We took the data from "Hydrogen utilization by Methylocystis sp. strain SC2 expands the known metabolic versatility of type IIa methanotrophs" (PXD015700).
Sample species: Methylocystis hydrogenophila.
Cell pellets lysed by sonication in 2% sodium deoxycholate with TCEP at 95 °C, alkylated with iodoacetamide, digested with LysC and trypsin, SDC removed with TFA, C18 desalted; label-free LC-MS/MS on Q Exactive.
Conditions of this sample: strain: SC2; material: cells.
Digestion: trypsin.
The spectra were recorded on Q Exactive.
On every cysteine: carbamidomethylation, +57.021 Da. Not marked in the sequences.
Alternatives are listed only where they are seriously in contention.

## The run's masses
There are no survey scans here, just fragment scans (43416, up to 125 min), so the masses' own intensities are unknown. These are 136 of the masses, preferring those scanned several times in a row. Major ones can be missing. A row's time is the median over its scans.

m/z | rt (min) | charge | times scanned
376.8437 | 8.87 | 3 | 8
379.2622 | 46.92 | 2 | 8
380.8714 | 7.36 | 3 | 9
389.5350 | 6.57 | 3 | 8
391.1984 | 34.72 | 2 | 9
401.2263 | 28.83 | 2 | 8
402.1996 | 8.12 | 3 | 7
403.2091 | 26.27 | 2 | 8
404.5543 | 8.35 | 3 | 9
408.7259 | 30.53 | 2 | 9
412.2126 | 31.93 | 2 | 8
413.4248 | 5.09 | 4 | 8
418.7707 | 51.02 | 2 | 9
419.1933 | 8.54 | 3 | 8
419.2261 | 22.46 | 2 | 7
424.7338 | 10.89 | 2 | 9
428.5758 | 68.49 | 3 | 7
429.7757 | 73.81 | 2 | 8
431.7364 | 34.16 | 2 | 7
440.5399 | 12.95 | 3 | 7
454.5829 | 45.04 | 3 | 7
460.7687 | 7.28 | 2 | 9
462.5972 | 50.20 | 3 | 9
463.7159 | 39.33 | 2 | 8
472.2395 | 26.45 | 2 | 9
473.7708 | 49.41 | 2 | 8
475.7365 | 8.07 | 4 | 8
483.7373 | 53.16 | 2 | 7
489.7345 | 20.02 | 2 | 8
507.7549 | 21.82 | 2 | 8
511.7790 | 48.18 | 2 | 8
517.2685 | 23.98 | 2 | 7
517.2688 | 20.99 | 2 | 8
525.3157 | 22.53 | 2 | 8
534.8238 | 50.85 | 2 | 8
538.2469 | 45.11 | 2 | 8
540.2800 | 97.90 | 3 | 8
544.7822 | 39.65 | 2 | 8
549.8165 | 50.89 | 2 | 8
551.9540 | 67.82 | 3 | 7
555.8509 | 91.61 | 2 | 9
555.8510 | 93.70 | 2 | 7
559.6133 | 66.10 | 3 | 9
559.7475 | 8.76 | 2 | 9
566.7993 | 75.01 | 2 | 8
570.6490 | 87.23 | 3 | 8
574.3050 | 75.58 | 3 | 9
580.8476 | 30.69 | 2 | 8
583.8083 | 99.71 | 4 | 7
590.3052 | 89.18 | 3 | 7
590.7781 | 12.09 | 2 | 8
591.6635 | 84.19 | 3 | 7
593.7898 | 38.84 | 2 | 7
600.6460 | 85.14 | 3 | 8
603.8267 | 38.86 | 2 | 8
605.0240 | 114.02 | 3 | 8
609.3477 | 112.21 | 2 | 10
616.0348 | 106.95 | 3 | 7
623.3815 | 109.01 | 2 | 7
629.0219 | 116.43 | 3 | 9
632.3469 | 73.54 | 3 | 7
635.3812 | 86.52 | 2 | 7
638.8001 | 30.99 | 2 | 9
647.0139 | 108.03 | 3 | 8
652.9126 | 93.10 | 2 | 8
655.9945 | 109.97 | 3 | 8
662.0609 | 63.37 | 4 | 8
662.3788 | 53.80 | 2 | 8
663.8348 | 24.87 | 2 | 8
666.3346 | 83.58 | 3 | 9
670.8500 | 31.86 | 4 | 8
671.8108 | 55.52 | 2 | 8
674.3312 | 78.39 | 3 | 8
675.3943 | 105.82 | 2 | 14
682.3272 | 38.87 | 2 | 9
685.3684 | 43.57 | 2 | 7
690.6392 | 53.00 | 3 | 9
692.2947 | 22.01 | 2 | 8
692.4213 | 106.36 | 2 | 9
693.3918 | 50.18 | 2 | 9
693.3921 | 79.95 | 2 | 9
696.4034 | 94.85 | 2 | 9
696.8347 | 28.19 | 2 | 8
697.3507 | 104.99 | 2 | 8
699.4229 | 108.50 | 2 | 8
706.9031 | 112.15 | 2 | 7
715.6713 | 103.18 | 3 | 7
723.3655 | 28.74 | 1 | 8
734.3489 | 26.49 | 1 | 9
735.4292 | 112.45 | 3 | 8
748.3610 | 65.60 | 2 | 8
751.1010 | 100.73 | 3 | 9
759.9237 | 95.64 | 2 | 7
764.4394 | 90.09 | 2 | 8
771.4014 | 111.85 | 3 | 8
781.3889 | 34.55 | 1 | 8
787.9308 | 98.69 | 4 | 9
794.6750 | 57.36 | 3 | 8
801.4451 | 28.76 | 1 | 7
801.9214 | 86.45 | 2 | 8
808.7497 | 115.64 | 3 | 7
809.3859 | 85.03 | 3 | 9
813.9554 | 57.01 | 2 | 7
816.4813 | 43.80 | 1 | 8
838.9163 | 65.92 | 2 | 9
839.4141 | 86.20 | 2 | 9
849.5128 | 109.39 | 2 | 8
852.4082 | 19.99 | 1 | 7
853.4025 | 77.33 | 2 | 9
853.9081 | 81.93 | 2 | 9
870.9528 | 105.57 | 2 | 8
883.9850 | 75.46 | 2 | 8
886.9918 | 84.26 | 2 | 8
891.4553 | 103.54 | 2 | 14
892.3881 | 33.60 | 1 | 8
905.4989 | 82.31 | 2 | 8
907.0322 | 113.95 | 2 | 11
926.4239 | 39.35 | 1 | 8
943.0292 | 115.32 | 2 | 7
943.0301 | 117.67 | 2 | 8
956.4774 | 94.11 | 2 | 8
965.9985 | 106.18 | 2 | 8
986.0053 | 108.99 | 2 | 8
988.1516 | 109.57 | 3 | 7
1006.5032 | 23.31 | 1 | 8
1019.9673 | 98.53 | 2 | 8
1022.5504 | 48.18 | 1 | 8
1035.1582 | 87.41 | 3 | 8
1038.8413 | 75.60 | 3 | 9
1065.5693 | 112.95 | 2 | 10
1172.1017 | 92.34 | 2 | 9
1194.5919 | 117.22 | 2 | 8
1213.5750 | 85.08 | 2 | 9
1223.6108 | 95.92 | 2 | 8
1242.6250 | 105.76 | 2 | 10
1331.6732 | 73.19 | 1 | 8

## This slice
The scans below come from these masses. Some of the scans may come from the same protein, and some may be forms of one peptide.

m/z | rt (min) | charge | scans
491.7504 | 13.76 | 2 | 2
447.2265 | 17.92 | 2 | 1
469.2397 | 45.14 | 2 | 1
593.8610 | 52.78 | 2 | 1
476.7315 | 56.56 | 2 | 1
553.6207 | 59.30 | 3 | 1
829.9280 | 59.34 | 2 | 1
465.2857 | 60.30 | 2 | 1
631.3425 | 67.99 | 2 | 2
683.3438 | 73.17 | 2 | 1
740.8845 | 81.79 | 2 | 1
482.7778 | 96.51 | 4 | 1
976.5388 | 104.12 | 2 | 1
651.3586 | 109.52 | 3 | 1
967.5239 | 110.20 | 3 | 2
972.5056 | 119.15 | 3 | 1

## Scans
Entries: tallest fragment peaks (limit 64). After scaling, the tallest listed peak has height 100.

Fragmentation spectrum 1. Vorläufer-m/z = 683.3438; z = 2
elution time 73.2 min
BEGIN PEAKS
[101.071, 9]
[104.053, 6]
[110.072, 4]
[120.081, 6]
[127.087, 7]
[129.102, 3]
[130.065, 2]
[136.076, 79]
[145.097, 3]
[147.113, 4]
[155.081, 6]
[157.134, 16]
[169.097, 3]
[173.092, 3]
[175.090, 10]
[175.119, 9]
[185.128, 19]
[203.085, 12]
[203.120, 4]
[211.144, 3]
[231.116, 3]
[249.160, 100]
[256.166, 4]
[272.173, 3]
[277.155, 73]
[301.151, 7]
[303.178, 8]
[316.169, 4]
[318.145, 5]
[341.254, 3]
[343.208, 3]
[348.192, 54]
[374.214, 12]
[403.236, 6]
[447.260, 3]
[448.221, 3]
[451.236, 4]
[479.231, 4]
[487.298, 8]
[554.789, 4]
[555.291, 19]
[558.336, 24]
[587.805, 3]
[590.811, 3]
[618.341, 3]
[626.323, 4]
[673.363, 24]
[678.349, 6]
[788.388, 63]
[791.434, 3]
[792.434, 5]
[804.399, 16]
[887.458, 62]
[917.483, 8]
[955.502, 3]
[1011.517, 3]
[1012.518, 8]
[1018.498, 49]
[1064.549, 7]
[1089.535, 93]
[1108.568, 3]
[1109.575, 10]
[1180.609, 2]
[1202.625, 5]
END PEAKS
Ions assigned: immonium M 104.053, immonium Y 136.076, int LA-CO 157.134, int AM-CO 175.090, y1 175.119, int LA 185.128, int AM 203.085, int MV-CO 203.120, int MV 231.116, a2 249.160, int AIA 256.166, b2 277.155, y3 303.178, int LAM 316.169, b3 348.192, y4 374.214, a4 451.236, b4 479.231, y5 487.298, y6 558.336, y7 673.363, y8 788.388, y9 887.458, y10 1018.498, y11 1089.535, y12 1202.625
Proposed peptides:
1) YLAMVDDAIAGAR (very strong, 99%)
Source protein: Peptidase S16 (F7D13_02610, A0ABX6EDT2, Methylocystis rosea)

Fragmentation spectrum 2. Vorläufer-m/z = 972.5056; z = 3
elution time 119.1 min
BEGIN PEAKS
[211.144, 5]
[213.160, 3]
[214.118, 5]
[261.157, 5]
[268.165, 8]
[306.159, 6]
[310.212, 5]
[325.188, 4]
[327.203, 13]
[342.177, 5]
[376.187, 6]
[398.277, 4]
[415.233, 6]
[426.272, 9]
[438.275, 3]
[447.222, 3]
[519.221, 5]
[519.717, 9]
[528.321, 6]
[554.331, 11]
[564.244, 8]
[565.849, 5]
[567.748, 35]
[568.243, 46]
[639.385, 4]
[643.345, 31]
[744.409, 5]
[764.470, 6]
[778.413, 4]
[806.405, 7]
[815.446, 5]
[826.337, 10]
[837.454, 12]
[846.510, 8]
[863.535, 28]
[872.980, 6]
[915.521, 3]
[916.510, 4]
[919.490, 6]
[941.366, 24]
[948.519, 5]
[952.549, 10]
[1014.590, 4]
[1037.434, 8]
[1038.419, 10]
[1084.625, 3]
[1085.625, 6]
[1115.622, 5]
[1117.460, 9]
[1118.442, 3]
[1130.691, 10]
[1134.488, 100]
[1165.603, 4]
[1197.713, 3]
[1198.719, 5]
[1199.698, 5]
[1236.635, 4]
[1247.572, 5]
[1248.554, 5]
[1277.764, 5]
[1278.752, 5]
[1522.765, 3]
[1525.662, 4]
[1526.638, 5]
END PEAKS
Ions assigned: int PL 211.144, b2 213.160, int VN 214.118, int FI 261.157, int PVA 268.165, y2 306.159, int PLV 310.212, int VQP 325.188, b3 327.203, int NVQ 342.177, int FID 376.187, a4 398.277, int PVAF 415.233, b4 426.272, int VQPL 438.275, int AFID 447.222, y8²⁺ 519.221, int PVAFI 528.321, b5 554.331, y4 564.244, y9²⁺ 567.748, int PVAFID 643.345, b7 764.470, y6 826.337, b8-NH3 846.510, b8 863.535, y8 1037.434, y9-NH3 1117.460, b11 1130.691, y9 1134.488, y10 1247.572, b12 1277.764, y12 1525.662
Proposed peptides:
1) LVNVQPLVPVAFIDYIPPNFDEEMR (very strong, 99%)
Source protein: Universal stress protein (F7D13_13200, A0ABX6EJI3, Methylocystis rosea)

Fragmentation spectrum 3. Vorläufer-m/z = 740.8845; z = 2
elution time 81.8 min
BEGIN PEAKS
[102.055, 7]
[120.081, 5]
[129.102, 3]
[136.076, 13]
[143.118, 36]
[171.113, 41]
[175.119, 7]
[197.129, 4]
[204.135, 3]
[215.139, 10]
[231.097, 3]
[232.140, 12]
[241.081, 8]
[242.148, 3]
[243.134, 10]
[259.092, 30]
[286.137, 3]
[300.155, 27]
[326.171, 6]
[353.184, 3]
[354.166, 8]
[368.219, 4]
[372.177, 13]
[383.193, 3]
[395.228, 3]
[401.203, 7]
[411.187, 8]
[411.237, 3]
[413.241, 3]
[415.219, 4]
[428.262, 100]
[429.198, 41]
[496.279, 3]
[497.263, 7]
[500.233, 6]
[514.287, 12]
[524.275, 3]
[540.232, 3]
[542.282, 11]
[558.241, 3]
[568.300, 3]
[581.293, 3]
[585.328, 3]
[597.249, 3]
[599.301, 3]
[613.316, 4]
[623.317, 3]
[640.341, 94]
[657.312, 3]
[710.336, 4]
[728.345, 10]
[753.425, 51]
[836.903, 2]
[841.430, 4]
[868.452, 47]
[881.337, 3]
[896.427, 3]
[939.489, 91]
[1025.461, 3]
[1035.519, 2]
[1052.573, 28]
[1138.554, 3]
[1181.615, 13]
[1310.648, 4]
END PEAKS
Ions assigned: immonium E 102.055, a2 143.118, b2 171.113, y1 175.119, int PV 197.129, int LE-CO 215.139, int EE-CO 231.097, y2 232.140, int EE-H2O 241.081, int LE 243.134, int EE 259.092, b3 300.155, int DLP 326.171, int LEE-H2O 354.166, int LEE 372.177, a4 401.203, b4-H2O 411.187, y4-NH3 411.237, int IADL 413.241, y4 428.262, b4 429.198, a5 514.287, b5-H2O 524.275, b5 542.282, a6 585.328, b6 613.316, y6-NH3 623.317, y6 640.341, b7-H2O 710.336, b7 728.345, y7 753.425, b8 841.430, y8 868.452, y9 939.489, y10 1052.573, y11 1181.615, y12 1310.648
Proposed peptides:
1) GLEEIADLPDPVGR (very strong, 99%)
Source protein: Gamma-glutamyl phosphate reductase (proA, A0A3G8M9T9, Methylocystis rosea)

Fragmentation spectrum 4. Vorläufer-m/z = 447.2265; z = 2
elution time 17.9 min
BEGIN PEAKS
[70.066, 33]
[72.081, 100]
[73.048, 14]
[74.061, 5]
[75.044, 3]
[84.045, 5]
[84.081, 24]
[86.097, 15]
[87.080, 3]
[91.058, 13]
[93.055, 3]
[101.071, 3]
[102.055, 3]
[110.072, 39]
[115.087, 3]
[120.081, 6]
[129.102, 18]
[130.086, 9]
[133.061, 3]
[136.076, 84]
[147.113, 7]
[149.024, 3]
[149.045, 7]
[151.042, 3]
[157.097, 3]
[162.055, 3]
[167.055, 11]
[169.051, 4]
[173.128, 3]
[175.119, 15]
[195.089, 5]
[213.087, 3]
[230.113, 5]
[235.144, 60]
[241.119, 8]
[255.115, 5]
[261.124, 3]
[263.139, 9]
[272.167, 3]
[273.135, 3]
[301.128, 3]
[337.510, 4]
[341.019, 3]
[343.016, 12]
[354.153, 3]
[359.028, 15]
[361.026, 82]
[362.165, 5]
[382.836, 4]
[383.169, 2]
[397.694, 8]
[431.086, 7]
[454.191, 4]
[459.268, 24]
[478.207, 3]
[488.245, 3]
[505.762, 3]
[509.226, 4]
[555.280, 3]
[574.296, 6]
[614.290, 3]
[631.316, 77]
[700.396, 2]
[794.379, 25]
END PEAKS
Ions assigned: immonium V 72.081, immonium Q-NH3 84.045, immonium Q 101.071, immonium Y 136.076, y1 175.119, a2 235.144, b2 263.139, y7²⁺ 397.694, y4 459.268, y5 574.296, y6-NH3 614.290, y6 631.316, y7 794.379
Proposed peptides:
1) VYGDGQVR (very strong, 99%)
Source protein: Gamma-glutamyl phosphate reductase (proA, A0A3G8M9T9, Methylocystis rosea)

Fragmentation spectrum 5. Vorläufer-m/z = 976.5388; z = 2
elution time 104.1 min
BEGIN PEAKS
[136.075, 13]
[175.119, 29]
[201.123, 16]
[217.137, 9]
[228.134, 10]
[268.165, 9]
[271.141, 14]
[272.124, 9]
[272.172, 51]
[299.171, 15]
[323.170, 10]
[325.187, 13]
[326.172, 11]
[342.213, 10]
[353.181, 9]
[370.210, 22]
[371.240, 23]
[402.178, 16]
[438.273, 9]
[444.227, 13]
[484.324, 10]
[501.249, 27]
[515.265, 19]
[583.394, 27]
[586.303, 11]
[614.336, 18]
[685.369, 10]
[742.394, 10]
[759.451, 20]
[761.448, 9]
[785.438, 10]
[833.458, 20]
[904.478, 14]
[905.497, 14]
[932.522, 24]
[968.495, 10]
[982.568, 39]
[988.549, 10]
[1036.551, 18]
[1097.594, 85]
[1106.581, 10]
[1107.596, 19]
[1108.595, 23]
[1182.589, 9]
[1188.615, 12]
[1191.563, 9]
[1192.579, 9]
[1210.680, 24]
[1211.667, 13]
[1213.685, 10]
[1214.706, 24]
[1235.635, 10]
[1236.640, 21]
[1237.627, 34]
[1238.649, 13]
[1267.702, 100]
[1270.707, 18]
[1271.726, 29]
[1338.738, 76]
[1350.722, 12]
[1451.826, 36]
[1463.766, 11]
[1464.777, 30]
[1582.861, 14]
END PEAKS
Ions assigned: y1 175.119, int NI 228.134, y2 272.172, b4 299.171, a5 342.213, b5 370.210, y3 371.240, y4 484.324, b6 501.249, y5 583.394, b7 614.336, b8 685.369, b9 742.394, y18²⁺ 905.497, y9 982.568, y10 1097.594, y11 1210.680, b14-H2O 1236.640, b14-NH3 1237.627, y12 1267.702, y13 1338.738, y14 1451.826, y15 1582.861
Proposed peptides:
1) AAVGAMLAGLDGNIDVIVPR (very strong, 99%)
Source protein: Gamma-glutamyl phosphate reductase (proA, A0A3G8M9T9, Methylocystis rosea)

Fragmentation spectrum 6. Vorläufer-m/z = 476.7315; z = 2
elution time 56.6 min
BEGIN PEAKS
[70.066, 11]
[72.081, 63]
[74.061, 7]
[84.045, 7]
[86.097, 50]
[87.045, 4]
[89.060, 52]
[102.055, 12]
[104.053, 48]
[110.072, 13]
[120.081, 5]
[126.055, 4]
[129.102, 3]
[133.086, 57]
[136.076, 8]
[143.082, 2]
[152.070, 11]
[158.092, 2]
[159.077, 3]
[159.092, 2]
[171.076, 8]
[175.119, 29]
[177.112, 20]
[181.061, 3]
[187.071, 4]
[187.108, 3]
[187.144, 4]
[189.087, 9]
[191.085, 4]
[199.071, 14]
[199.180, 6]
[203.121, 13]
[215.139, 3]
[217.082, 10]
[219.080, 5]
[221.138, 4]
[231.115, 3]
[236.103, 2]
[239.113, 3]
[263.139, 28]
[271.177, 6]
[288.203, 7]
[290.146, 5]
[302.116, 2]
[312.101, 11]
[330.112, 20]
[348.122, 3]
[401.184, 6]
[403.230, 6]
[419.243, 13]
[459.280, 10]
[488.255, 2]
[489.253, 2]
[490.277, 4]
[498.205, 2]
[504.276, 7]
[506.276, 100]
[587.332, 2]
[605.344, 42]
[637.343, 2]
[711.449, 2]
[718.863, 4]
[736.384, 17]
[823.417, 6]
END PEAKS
Ions assigned: immonium V 72.081, immonium E-H2O 84.045, immonium L/I 86.097, a1 102.055, immonium M 104.053, y1-NH3 158.092, y1 175.119, int VS 187.108, a2 189.087, int SM-CO 191.085, b2-H2O 199.071, int MV-CO 203.121, b2 217.082, int SM 219.080, int MV 231.115, y2-NH3 271.177, y2 288.203, b3-H2O 330.112, b3 348.122, y3 419.243, y4-NH3 489.253, y4 506.276, y5-H2O 587.332, y5 605.344, y6 736.384, y7 823.417
Proposed peptides:
1) ESMVSMLR (very strong, 99%)
Source protein: Peptidase S16 (F7D13_02610, A0ABX6EDT2, Methylocystis rosea)

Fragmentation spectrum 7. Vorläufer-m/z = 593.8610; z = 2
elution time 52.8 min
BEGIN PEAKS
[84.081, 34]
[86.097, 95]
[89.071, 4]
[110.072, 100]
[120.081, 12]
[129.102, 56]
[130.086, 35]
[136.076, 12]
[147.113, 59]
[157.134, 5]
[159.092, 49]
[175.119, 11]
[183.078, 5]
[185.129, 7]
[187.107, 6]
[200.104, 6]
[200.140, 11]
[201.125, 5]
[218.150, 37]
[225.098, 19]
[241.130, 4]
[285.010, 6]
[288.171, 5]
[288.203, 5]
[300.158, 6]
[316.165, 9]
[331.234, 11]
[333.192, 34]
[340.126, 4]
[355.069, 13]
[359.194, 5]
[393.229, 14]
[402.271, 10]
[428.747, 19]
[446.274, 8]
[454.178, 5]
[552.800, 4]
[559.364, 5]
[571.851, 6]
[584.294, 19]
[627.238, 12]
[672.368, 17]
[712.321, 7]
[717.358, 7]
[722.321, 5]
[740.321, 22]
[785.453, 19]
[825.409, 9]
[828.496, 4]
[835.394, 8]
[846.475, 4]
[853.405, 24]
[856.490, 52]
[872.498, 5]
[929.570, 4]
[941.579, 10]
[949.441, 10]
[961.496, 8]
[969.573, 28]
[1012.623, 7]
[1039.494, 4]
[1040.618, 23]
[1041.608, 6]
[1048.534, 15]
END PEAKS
Ions assigned: immonium K-NH3 84.081, immonium L/I 86.097, y1-H2O 129.102, y1-NH3 130.086, y1 147.113, int IA-CO 157.134, int IA 185.129, y2-H2O 200.140, y2-NH3 201.125, y2 218.150, b2-NH3 241.130, y3 331.234, b7²⁺ 393.229, y4 402.271, b8²⁺ 428.747, b6 672.368, b7 785.453, a8 828.496, b8 856.490, y9 929.570, a9 941.579, b9 969.573, a10 1012.623, b10 1040.618
Proposed peptides:
1) TRAETLIALAK (very strong, 99%)
Source protein: Peptidase S16 (F7D13_02610, A0ABX6EDT2, Methylocystis rosea)
Probably co-isolated: HSDTGELLWK [z=2] - b2 225.098, y2 333.192, b3 340.126, y3 446.274, y4 559.364, b6 627.238, b7 740.321, y7 846.475, b8 853.405, y8 961.496, y9 1048.534

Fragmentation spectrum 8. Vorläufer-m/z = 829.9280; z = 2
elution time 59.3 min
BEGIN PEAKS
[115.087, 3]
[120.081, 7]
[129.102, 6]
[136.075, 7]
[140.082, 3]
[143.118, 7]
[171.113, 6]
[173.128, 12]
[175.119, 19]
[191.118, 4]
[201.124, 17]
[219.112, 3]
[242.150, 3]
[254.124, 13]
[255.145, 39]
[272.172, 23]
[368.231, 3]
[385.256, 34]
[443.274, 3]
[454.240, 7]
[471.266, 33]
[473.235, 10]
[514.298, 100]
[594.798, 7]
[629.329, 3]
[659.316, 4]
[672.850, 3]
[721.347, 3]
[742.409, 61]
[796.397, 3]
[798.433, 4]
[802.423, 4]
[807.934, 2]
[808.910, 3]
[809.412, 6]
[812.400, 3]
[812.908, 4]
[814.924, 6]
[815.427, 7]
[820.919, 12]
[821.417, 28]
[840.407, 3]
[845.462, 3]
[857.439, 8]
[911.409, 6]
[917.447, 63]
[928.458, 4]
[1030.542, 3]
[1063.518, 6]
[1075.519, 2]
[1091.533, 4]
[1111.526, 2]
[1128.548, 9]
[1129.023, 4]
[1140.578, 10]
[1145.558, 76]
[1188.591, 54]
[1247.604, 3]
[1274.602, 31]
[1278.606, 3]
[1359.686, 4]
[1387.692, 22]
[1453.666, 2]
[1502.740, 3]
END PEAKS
Ions assigned: immonium Y 136.075, a2 173.128, y1 175.119, b2 201.124, y2-NH3 255.145, y2 272.172, y3-NH3 368.231, y3 385.256, a4 443.274, b4-NH3 454.240, b4 471.266, y4 514.298, y10²⁺ 594.798, y5 629.329, y11²⁺ 672.850, y6 742.409, b7 802.423, prec-H2O²⁺ 820.919, prec-NH3²⁺ 821.417, y7-NH3 840.407, y7 857.439, b8 917.447, y9 1091.533, b10 1145.558, y10 1188.591, b11 1274.602, a12 1359.686, b12 1387.692
Proposed peptides:
1) SLNRPYADIDELPR (very strong, 99%)
Source protein: Peptidase S16 (F7D13_02610, A0ABX6EDT2, Methylocystis rosea)

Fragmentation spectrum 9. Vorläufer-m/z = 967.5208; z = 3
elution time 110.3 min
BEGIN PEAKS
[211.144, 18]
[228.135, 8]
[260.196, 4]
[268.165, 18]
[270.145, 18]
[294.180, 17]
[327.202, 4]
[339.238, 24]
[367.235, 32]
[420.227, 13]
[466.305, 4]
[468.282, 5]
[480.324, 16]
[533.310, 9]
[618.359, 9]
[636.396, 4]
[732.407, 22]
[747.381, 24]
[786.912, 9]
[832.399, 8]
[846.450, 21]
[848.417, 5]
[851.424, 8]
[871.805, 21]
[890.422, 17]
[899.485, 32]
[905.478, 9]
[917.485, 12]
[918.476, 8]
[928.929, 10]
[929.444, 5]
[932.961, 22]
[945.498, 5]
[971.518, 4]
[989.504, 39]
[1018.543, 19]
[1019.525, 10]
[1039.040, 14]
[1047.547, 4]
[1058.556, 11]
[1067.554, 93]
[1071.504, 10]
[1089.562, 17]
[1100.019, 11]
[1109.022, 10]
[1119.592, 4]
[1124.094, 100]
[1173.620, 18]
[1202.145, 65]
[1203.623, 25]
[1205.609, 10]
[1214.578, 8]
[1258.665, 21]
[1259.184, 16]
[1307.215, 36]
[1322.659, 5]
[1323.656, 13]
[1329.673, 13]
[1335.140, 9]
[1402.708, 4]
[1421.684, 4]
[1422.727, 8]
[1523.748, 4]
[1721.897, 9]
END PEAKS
Ions assigned: int PL 211.144, y2 260.196, int PLG 268.165, b3-H2O 270.145, int GVIG 327.202, int PLGV 367.235, y3 420.227, y4 533.310, y7 732.407, y15²⁺ 786.912, y16²⁺ 851.424, y25³⁺ 871.805, y9 918.476, y17²⁺ 932.961, y18²⁺ 989.504, b20-H2O²⁺ 1018.543, y10 1019.525, y19²⁺ 1039.040, y20-H2O²⁺ 1058.556, y20²⁺ 1067.554, y21²⁺ 1124.094, y22²⁺ 1173.620, y23²⁺ 1202.145, y24²⁺ 1258.665, y25²⁺ 1307.215, y13 1329.673
Proposed peptides:
1) VSTPLGVIGVIYESRPNVTADAGALCLK (very strong, 99%)
Source protein: Gamma-glutamyl phosphate reductase (proA, A0A3G8M9T9, Methylocystis rosea)

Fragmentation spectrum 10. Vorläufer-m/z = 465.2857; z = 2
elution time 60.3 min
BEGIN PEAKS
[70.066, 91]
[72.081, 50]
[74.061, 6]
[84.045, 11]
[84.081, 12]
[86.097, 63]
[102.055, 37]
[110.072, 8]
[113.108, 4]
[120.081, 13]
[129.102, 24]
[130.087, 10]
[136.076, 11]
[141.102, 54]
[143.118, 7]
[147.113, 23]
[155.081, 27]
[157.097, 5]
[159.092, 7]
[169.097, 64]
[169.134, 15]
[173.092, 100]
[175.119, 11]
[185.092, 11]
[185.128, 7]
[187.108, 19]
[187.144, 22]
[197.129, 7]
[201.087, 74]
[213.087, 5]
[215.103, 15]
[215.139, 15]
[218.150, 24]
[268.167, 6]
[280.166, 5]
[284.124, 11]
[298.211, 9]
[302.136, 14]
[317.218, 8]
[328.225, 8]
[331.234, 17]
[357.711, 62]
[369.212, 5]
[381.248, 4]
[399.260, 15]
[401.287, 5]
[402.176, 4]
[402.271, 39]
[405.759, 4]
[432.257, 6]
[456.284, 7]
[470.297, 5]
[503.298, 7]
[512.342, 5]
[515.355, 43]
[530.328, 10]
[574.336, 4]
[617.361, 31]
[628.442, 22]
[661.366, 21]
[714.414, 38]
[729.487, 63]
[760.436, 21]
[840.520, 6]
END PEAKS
Against scan 7, the neutral mass is about 257.15 Da lighter. Shared peaks include scan 7's y1, y2, y3 and y4.
Ions assigned: immonium T 74.061, immonium E-H2O 84.045, immonium K-NH3 84.081, immonium L/I 86.097, immonium E 102.055, y1-H2O 129.102, y1-NH3 130.087, y1 147.113, a2 173.092, b2 201.087, y2 218.150, b3-H2O 284.124, int LIA 298.211, b3 302.136, int TLI 328.225, y3 331.234, int TLIA 399.260, y4 402.271, prec-H2O²⁺ 456.284, y5 515.355, y6 628.442, y7 729.487, y8-H2O 840.520
Proposed peptides:
1) AETLIALAK (very strong, 99%)
Source protein: Peptidase S16 (F7D13_02610, A0ABX6EDT2, Methylocystis rosea)
Probably co-isolated: VDPSELLR [z=2] - y1 175.119, b2 215.103, y3 401.287, y4 530.328, y5 617.361, y6 714.414

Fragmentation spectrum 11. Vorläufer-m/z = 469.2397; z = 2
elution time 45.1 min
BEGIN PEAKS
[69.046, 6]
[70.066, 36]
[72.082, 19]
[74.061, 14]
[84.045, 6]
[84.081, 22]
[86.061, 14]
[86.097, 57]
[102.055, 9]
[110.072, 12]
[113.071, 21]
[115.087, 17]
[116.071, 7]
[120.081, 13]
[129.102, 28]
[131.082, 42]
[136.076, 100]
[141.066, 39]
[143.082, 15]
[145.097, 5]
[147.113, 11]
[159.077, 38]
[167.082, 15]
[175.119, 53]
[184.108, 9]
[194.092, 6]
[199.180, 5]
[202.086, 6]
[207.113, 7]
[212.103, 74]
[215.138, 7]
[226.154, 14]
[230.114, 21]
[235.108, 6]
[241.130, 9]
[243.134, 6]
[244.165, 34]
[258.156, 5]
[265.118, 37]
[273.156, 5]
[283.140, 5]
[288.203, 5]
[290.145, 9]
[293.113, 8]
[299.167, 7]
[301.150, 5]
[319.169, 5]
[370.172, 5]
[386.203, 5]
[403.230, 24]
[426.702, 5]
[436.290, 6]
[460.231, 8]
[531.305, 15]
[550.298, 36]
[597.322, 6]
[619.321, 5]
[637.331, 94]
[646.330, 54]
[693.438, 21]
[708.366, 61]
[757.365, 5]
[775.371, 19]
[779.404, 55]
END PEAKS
Ions assigned: immonium T 74.061, immonium L/I 86.097, int AA-CO 115.087, immonium F 120.081, a2 131.082, b2-H2O 141.066, int AA 143.082, b2 159.077, y1 175.119, int SF-CO 207.113, b3-H2O 212.103, b3 230.114, int SF 235.108, a4 273.156, b4-H2O 283.140, y2 290.145, b4 301.150, y5²⁺ 319.169, b5-H2O 370.172, y3-NH3 386.203, y3 403.230, prec-H2O²⁺ 460.231, y4 550.298, y5-H2O 619.321, y5 637.331, y6 708.366, y7 779.404
Proposed peptides:
1) GTAASFLDR (very strong, 99%)
Source protein: Gamma-glutamyl phosphate reductase (proA, A0A3G8M9T9, Methylocystis rosea)

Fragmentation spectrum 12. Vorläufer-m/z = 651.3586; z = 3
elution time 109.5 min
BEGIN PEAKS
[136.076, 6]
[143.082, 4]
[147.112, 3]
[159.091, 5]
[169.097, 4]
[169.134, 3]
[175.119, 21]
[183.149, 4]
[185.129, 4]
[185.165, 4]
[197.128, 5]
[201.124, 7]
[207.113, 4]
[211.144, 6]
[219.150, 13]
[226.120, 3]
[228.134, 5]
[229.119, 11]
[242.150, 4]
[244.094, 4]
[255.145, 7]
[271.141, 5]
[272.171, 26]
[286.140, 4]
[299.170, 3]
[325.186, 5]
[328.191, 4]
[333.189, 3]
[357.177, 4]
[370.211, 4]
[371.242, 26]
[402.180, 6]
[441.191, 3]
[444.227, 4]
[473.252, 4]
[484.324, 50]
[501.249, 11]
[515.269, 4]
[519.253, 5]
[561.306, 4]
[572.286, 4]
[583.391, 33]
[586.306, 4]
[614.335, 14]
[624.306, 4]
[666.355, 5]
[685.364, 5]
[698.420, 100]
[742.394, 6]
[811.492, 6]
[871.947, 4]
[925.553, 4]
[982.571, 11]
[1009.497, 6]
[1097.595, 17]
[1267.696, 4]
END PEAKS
The same neutral mass as scan 5, at another charge, but 5 min later. Shared peaks include that scan's y1, y2, y3, y4, y5, y9, y10 and y12.
Ions assigned: b2 143.082, int VP-CO 169.134, y1 175.119, int LA 185.129, int VP 197.128, int LD-CO 201.124, int NI 228.134, int LD 229.119, b3 242.150, y2-NH3 255.145, y2 272.171, int GLD 286.140, b4 299.170, int AGLD 357.177, b5 370.211, y3 371.242, a6 473.252, y4 484.324, b6 501.249, y5 583.391, b7 614.335, b8 685.364, y6 698.420, b9 742.394, y7 811.492, y8 925.553, y9 982.571, b12-H2O 1009.497, y10 1097.595, y12 1267.696
Proposed peptides:
1) AAVGAMLAGLDGNIDVIVPR (very strong, 99%)
Source protein: Gamma-glutamyl phosphate reductase (proA, A0A3G8M9T9, Methylocystis rosea)

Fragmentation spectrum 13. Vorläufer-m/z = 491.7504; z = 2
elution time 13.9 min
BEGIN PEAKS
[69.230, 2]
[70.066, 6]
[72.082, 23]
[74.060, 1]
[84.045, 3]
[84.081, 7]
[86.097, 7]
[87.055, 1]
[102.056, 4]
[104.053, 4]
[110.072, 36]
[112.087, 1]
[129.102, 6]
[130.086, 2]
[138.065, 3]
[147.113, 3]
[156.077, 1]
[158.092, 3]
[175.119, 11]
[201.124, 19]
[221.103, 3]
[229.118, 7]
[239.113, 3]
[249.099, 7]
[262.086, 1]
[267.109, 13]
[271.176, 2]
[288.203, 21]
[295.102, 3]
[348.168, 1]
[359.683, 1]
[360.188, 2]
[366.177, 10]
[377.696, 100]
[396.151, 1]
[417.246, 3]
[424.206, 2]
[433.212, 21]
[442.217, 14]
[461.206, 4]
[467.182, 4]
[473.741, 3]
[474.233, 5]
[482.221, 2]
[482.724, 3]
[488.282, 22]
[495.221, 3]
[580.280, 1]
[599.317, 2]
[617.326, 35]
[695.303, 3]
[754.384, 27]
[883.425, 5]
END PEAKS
Ions assigned: immonium V 72.082, immonium E-H2O 84.045, immonium L/I 86.097, immonium E 102.056, immonium H 110.072, immonium R-NH3 112.087, y1-NH3 158.092, y1 175.119, a2 201.124, b2 229.118, int EH-CO 239.113, int EH-H2O 249.099, int EH 267.109, y2-NH3 271.176, y2 288.203, b3-H2O 348.168, b3 366.177, y6²⁺ 377.696, int EHE 396.151, y3 417.246, y7-H2O²⁺ 433.212, y7²⁺ 442.217, y4 488.282, b4 495.221, y5-H2O 599.317, y5 617.326, b6 695.303, y6 754.384, y7 883.425
Proposed peptides:
1) VEHEAELR (very strong, 99%)
Source protein: Universal stress protein (F7D13_13200, A0ABX6EJI3, Methylocystis rosea)

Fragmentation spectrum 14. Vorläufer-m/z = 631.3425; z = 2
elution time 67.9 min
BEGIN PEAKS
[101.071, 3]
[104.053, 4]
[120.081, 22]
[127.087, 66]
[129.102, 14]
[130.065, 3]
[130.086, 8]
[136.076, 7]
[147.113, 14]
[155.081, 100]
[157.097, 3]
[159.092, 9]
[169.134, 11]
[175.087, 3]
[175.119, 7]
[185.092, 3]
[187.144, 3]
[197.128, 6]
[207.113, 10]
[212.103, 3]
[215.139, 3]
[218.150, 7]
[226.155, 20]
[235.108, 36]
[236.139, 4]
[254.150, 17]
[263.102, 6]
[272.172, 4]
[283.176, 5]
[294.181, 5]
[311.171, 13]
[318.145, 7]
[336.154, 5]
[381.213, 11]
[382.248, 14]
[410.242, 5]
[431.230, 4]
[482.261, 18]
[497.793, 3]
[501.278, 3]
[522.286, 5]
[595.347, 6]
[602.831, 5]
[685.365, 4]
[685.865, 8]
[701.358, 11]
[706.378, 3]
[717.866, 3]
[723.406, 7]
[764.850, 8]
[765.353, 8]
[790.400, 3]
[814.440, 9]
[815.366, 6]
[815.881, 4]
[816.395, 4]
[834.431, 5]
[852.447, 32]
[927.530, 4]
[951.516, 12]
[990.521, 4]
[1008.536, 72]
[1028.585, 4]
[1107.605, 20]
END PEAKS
Ions assigned: immonium Q 101.071, immonium F 120.081, a2 127.087, y1-H2O 129.102, y1-NH3 130.086, y1 147.113, b2 155.081, int VG 157.097, int PV-CO 169.134, int LT-CO 187.144, int PV 197.128, int SF-CO 207.113, int LT 215.139, a3 226.155, int SF 235.108, b3-H2O 236.139, b3 254.150, a4 283.176, y2 294.181, b4 311.171, int TSF-H2O 318.145, int TSF 336.154, y3 381.213, a5 382.248, b5 410.242, y4 482.261, y5 595.347, y11²⁺ 602.831, y6-NH3 706.378, y6 723.406, y7-H2O 834.431, y7 852.447, y8 951.516, y9-H2O 990.521, y9 1008.536, y10 1107.605
Proposed peptides:
1) GPVGVEQLTSFK (very strong, 99%)
Source protein: Gamma-glutamyl phosphate reductase (proA, A0A3G8M9T9, Methylocystis rosea)

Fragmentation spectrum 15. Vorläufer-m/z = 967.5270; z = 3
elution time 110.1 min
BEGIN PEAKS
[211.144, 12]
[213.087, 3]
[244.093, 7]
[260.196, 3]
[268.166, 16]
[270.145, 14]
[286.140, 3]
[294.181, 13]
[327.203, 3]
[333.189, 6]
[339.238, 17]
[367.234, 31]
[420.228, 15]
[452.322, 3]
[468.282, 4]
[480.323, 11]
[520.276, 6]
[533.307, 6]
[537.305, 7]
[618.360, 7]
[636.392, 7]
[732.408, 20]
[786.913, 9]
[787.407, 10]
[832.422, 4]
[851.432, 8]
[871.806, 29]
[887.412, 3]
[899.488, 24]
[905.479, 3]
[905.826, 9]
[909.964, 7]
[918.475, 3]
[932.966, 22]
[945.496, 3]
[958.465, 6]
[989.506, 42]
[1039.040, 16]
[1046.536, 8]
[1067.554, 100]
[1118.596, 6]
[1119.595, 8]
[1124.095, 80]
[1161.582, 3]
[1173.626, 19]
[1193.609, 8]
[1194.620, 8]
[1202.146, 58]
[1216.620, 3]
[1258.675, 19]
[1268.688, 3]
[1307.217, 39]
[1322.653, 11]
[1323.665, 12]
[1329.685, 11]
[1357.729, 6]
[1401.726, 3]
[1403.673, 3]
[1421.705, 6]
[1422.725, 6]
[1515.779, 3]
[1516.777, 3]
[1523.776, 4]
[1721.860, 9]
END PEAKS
The same precursor as scan 9 and at about the same time. Shared peaks include scan 9's y19²⁺, y20²⁺, y21²⁺, y22²⁺, y23²⁺, y24²⁺, y25²⁺ and y25³⁺.
Ions assigned: int PL 211.144, int DAG 244.093, y2 260.196, int PLG 268.166, b3-H2O 270.145, int STP 286.140, int GVIG 327.203, int PLGV 367.234, y3 420.228, y4 533.307, b6-H2O 537.305, y7 732.408, y15²⁺ 786.913, y16²⁺ 851.432, y25³⁺ 871.806, y9 918.475, y17²⁺ 932.966, y18²⁺ 989.506, y19²⁺ 1039.040, y20²⁺ 1067.554, y11 1118.596, y11 M+1 1119.595, y21²⁺ 1124.095, y22²⁺ 1173.626, y23²⁺ 1202.146, y24²⁺ 1258.675, y25²⁺ 1307.217, y13 1329.685, y26²⁺ 1357.729
Proposed peptides:
1) VSTPLGVIGVIYESRPNVTADAGALCLK (strong, 90%)
Source protein: Gamma-glutamyl phosphate reductase (proA, A0A3G8M9T9, Methylocystis rosea)

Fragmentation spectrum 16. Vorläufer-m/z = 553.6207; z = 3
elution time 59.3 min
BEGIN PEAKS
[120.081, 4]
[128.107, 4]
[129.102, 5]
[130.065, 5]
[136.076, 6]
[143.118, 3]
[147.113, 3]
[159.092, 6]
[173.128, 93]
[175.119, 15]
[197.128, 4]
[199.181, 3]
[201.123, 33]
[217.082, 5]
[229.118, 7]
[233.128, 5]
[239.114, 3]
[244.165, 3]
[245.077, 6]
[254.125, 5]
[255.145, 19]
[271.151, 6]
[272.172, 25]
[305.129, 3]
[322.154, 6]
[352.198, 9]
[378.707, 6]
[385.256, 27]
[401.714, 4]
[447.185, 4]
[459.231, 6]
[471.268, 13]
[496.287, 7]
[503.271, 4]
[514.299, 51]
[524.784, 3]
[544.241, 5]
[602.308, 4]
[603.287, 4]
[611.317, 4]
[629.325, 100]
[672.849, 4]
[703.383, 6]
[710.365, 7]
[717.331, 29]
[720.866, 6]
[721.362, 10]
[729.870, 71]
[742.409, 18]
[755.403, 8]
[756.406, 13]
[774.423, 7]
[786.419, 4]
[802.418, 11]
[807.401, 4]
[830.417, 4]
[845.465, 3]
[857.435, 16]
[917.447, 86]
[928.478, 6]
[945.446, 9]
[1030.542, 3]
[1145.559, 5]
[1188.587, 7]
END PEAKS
Same neutral mass as scan 8, at another charge and at about the same time. Recurring here: that scan's y2, y3, y4, y5, y6, y7, y10 and y11²⁺.
Ions assigned: immonium Y 136.076, a2 173.128, y1 175.119, b2 201.123, int DE-CO 217.082, int DI 229.118, int DE 245.077, y2-NH3 255.145, int NR 271.151, y2 272.172, y3 385.256, b7²⁺ 401.714, int PYAD 447.185, b8²⁺ 459.231, b4 471.268, y4-H2O 496.287, y4 514.299, y5-H2O 611.317, y5 629.325, y11²⁺ 672.849, y12-H2O²⁺ 720.866, y12-NH3²⁺ 721.362, y12²⁺ 729.870, y6 742.409, a7 774.423, y13²⁺ 786.419, b7 802.418, y7 857.435, b8 917.447, y8 928.478, b10 1145.559, y10 1188.587
Proposed peptides:
1) SLNRPYADIDELPR (very strong, 99%)
Source protein: Peptidase S16 (F7D13_02610, A0ABX6EDT2, Methylocystis rosea)

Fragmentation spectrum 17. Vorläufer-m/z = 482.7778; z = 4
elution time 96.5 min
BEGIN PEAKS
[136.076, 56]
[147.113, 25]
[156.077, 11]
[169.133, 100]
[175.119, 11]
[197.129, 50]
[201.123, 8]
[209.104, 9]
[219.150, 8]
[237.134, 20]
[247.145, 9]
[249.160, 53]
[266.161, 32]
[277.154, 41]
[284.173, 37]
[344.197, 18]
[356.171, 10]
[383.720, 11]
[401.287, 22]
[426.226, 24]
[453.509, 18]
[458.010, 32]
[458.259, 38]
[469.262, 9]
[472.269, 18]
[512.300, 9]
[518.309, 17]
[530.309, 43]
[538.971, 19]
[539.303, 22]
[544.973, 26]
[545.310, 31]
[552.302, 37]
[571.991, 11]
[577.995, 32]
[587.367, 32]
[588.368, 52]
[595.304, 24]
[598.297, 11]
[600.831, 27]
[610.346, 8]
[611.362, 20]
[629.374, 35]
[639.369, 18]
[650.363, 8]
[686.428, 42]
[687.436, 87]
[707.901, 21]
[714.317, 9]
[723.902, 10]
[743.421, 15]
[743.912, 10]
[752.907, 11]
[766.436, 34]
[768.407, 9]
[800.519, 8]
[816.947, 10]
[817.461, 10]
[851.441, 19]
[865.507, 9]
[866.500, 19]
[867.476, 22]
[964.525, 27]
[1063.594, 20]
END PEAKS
Ions assigned: y1 147.113, a2 169.133, b2 197.129, y2-H2O 266.161, y2 284.173, int PVF 344.197, int FAH 356.171, y6²⁺ 383.720, y16⁴⁺ 458.010, y16⁴⁺ M+1 458.259, y12³⁺ 472.269, y4-H2O 512.300, y9²⁺ 518.309, y4 530.309, y14³⁺ 544.973, y14³⁺ M+1 545.310, y15³⁺ 577.995, y16³⁺ 610.346, y5 629.374, y11²⁺ 639.369, b12²⁺ 650.363, y12²⁺ 707.901, y13²⁺ 743.421, y6 766.436, y14²⁺ 816.947, y7 865.507, b10 1063.594
Proposed peptides:
1) VPVFAHLEGIVHVFVHK (very strong, 99%)
Source protein: Gamma-glutamyl phosphate reductase (proA, A0A3G8M9T9, Methylocystis rosea)

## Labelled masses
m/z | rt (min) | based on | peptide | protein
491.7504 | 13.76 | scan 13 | VEHEAELR | Universal stress protein (A0ABX6EJI3)
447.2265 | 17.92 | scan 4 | VYGDGQVR | proA
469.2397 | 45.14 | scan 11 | GTAASFLDR | proA
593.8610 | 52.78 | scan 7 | TRAETLIALAK | Peptidase S16 (A0ABX6EDT2)
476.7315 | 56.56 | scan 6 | ESMVSMLR | Peptidase S16 (A0ABX6EDT2)
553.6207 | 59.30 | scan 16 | SLNRPYADIDELPR | Peptidase S16 (A0ABX6EDT2)
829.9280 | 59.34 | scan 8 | SLNRPYADIDELPR | Peptidase S16 (A0ABX6EDT2)
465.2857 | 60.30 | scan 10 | AETLIALAK | Peptidase S16 (A0ABX6EDT2)
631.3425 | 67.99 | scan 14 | GPVGVEQLTSFK | proA
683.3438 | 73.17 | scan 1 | YLAMVDDAIAGAR | Peptidase S16 (A0ABX6EDT2)
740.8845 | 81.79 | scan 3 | GLEEIADLPDPVGR | proA
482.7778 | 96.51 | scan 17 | VPVFAHLEGIVHVFVHK | proA
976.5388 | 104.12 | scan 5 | AAVGAMLAGLDGNIDVIVPR | proA
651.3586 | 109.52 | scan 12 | AAVGAMLAGLDGNIDVIVPR | proA
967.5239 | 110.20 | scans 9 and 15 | VSTPLGVIGVIYESRPNVTADAGALCLK | proA
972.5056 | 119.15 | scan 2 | LVNVQPLVPVAFIDYIPPNFDEEMR | Universal stress protein (A0ABX6EJI3)

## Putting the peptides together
- Scans 1, 6, 7, 8, 10 and 16: 5 peptides of Peptidase S16 (F7D13_02610, A0ABX6EDT2, Methylocystis rosea). These scans cover residues 2-15, 42-54, 142-149 and 198-208 of its 222 residues.
- Scans 2 and 13: 2 peptides of Universal stress protein (F7D13_13200, A0ABX6EJI3, Methylocystis rosea). These scans cover residues 30-62 of its 142 residues.
- Scans 3, 4, 5, 9, 11, 12, 14, 15 and 17: 7 peptides of Gamma-glutamyl phosphate reductase (proA, A0A3G8M9T9, Methylocystis rosea). These scans cover residues 60-68, 82-95, 111-138, 185-204, 219-235, 395-406 and 409-416 of its 417 residues.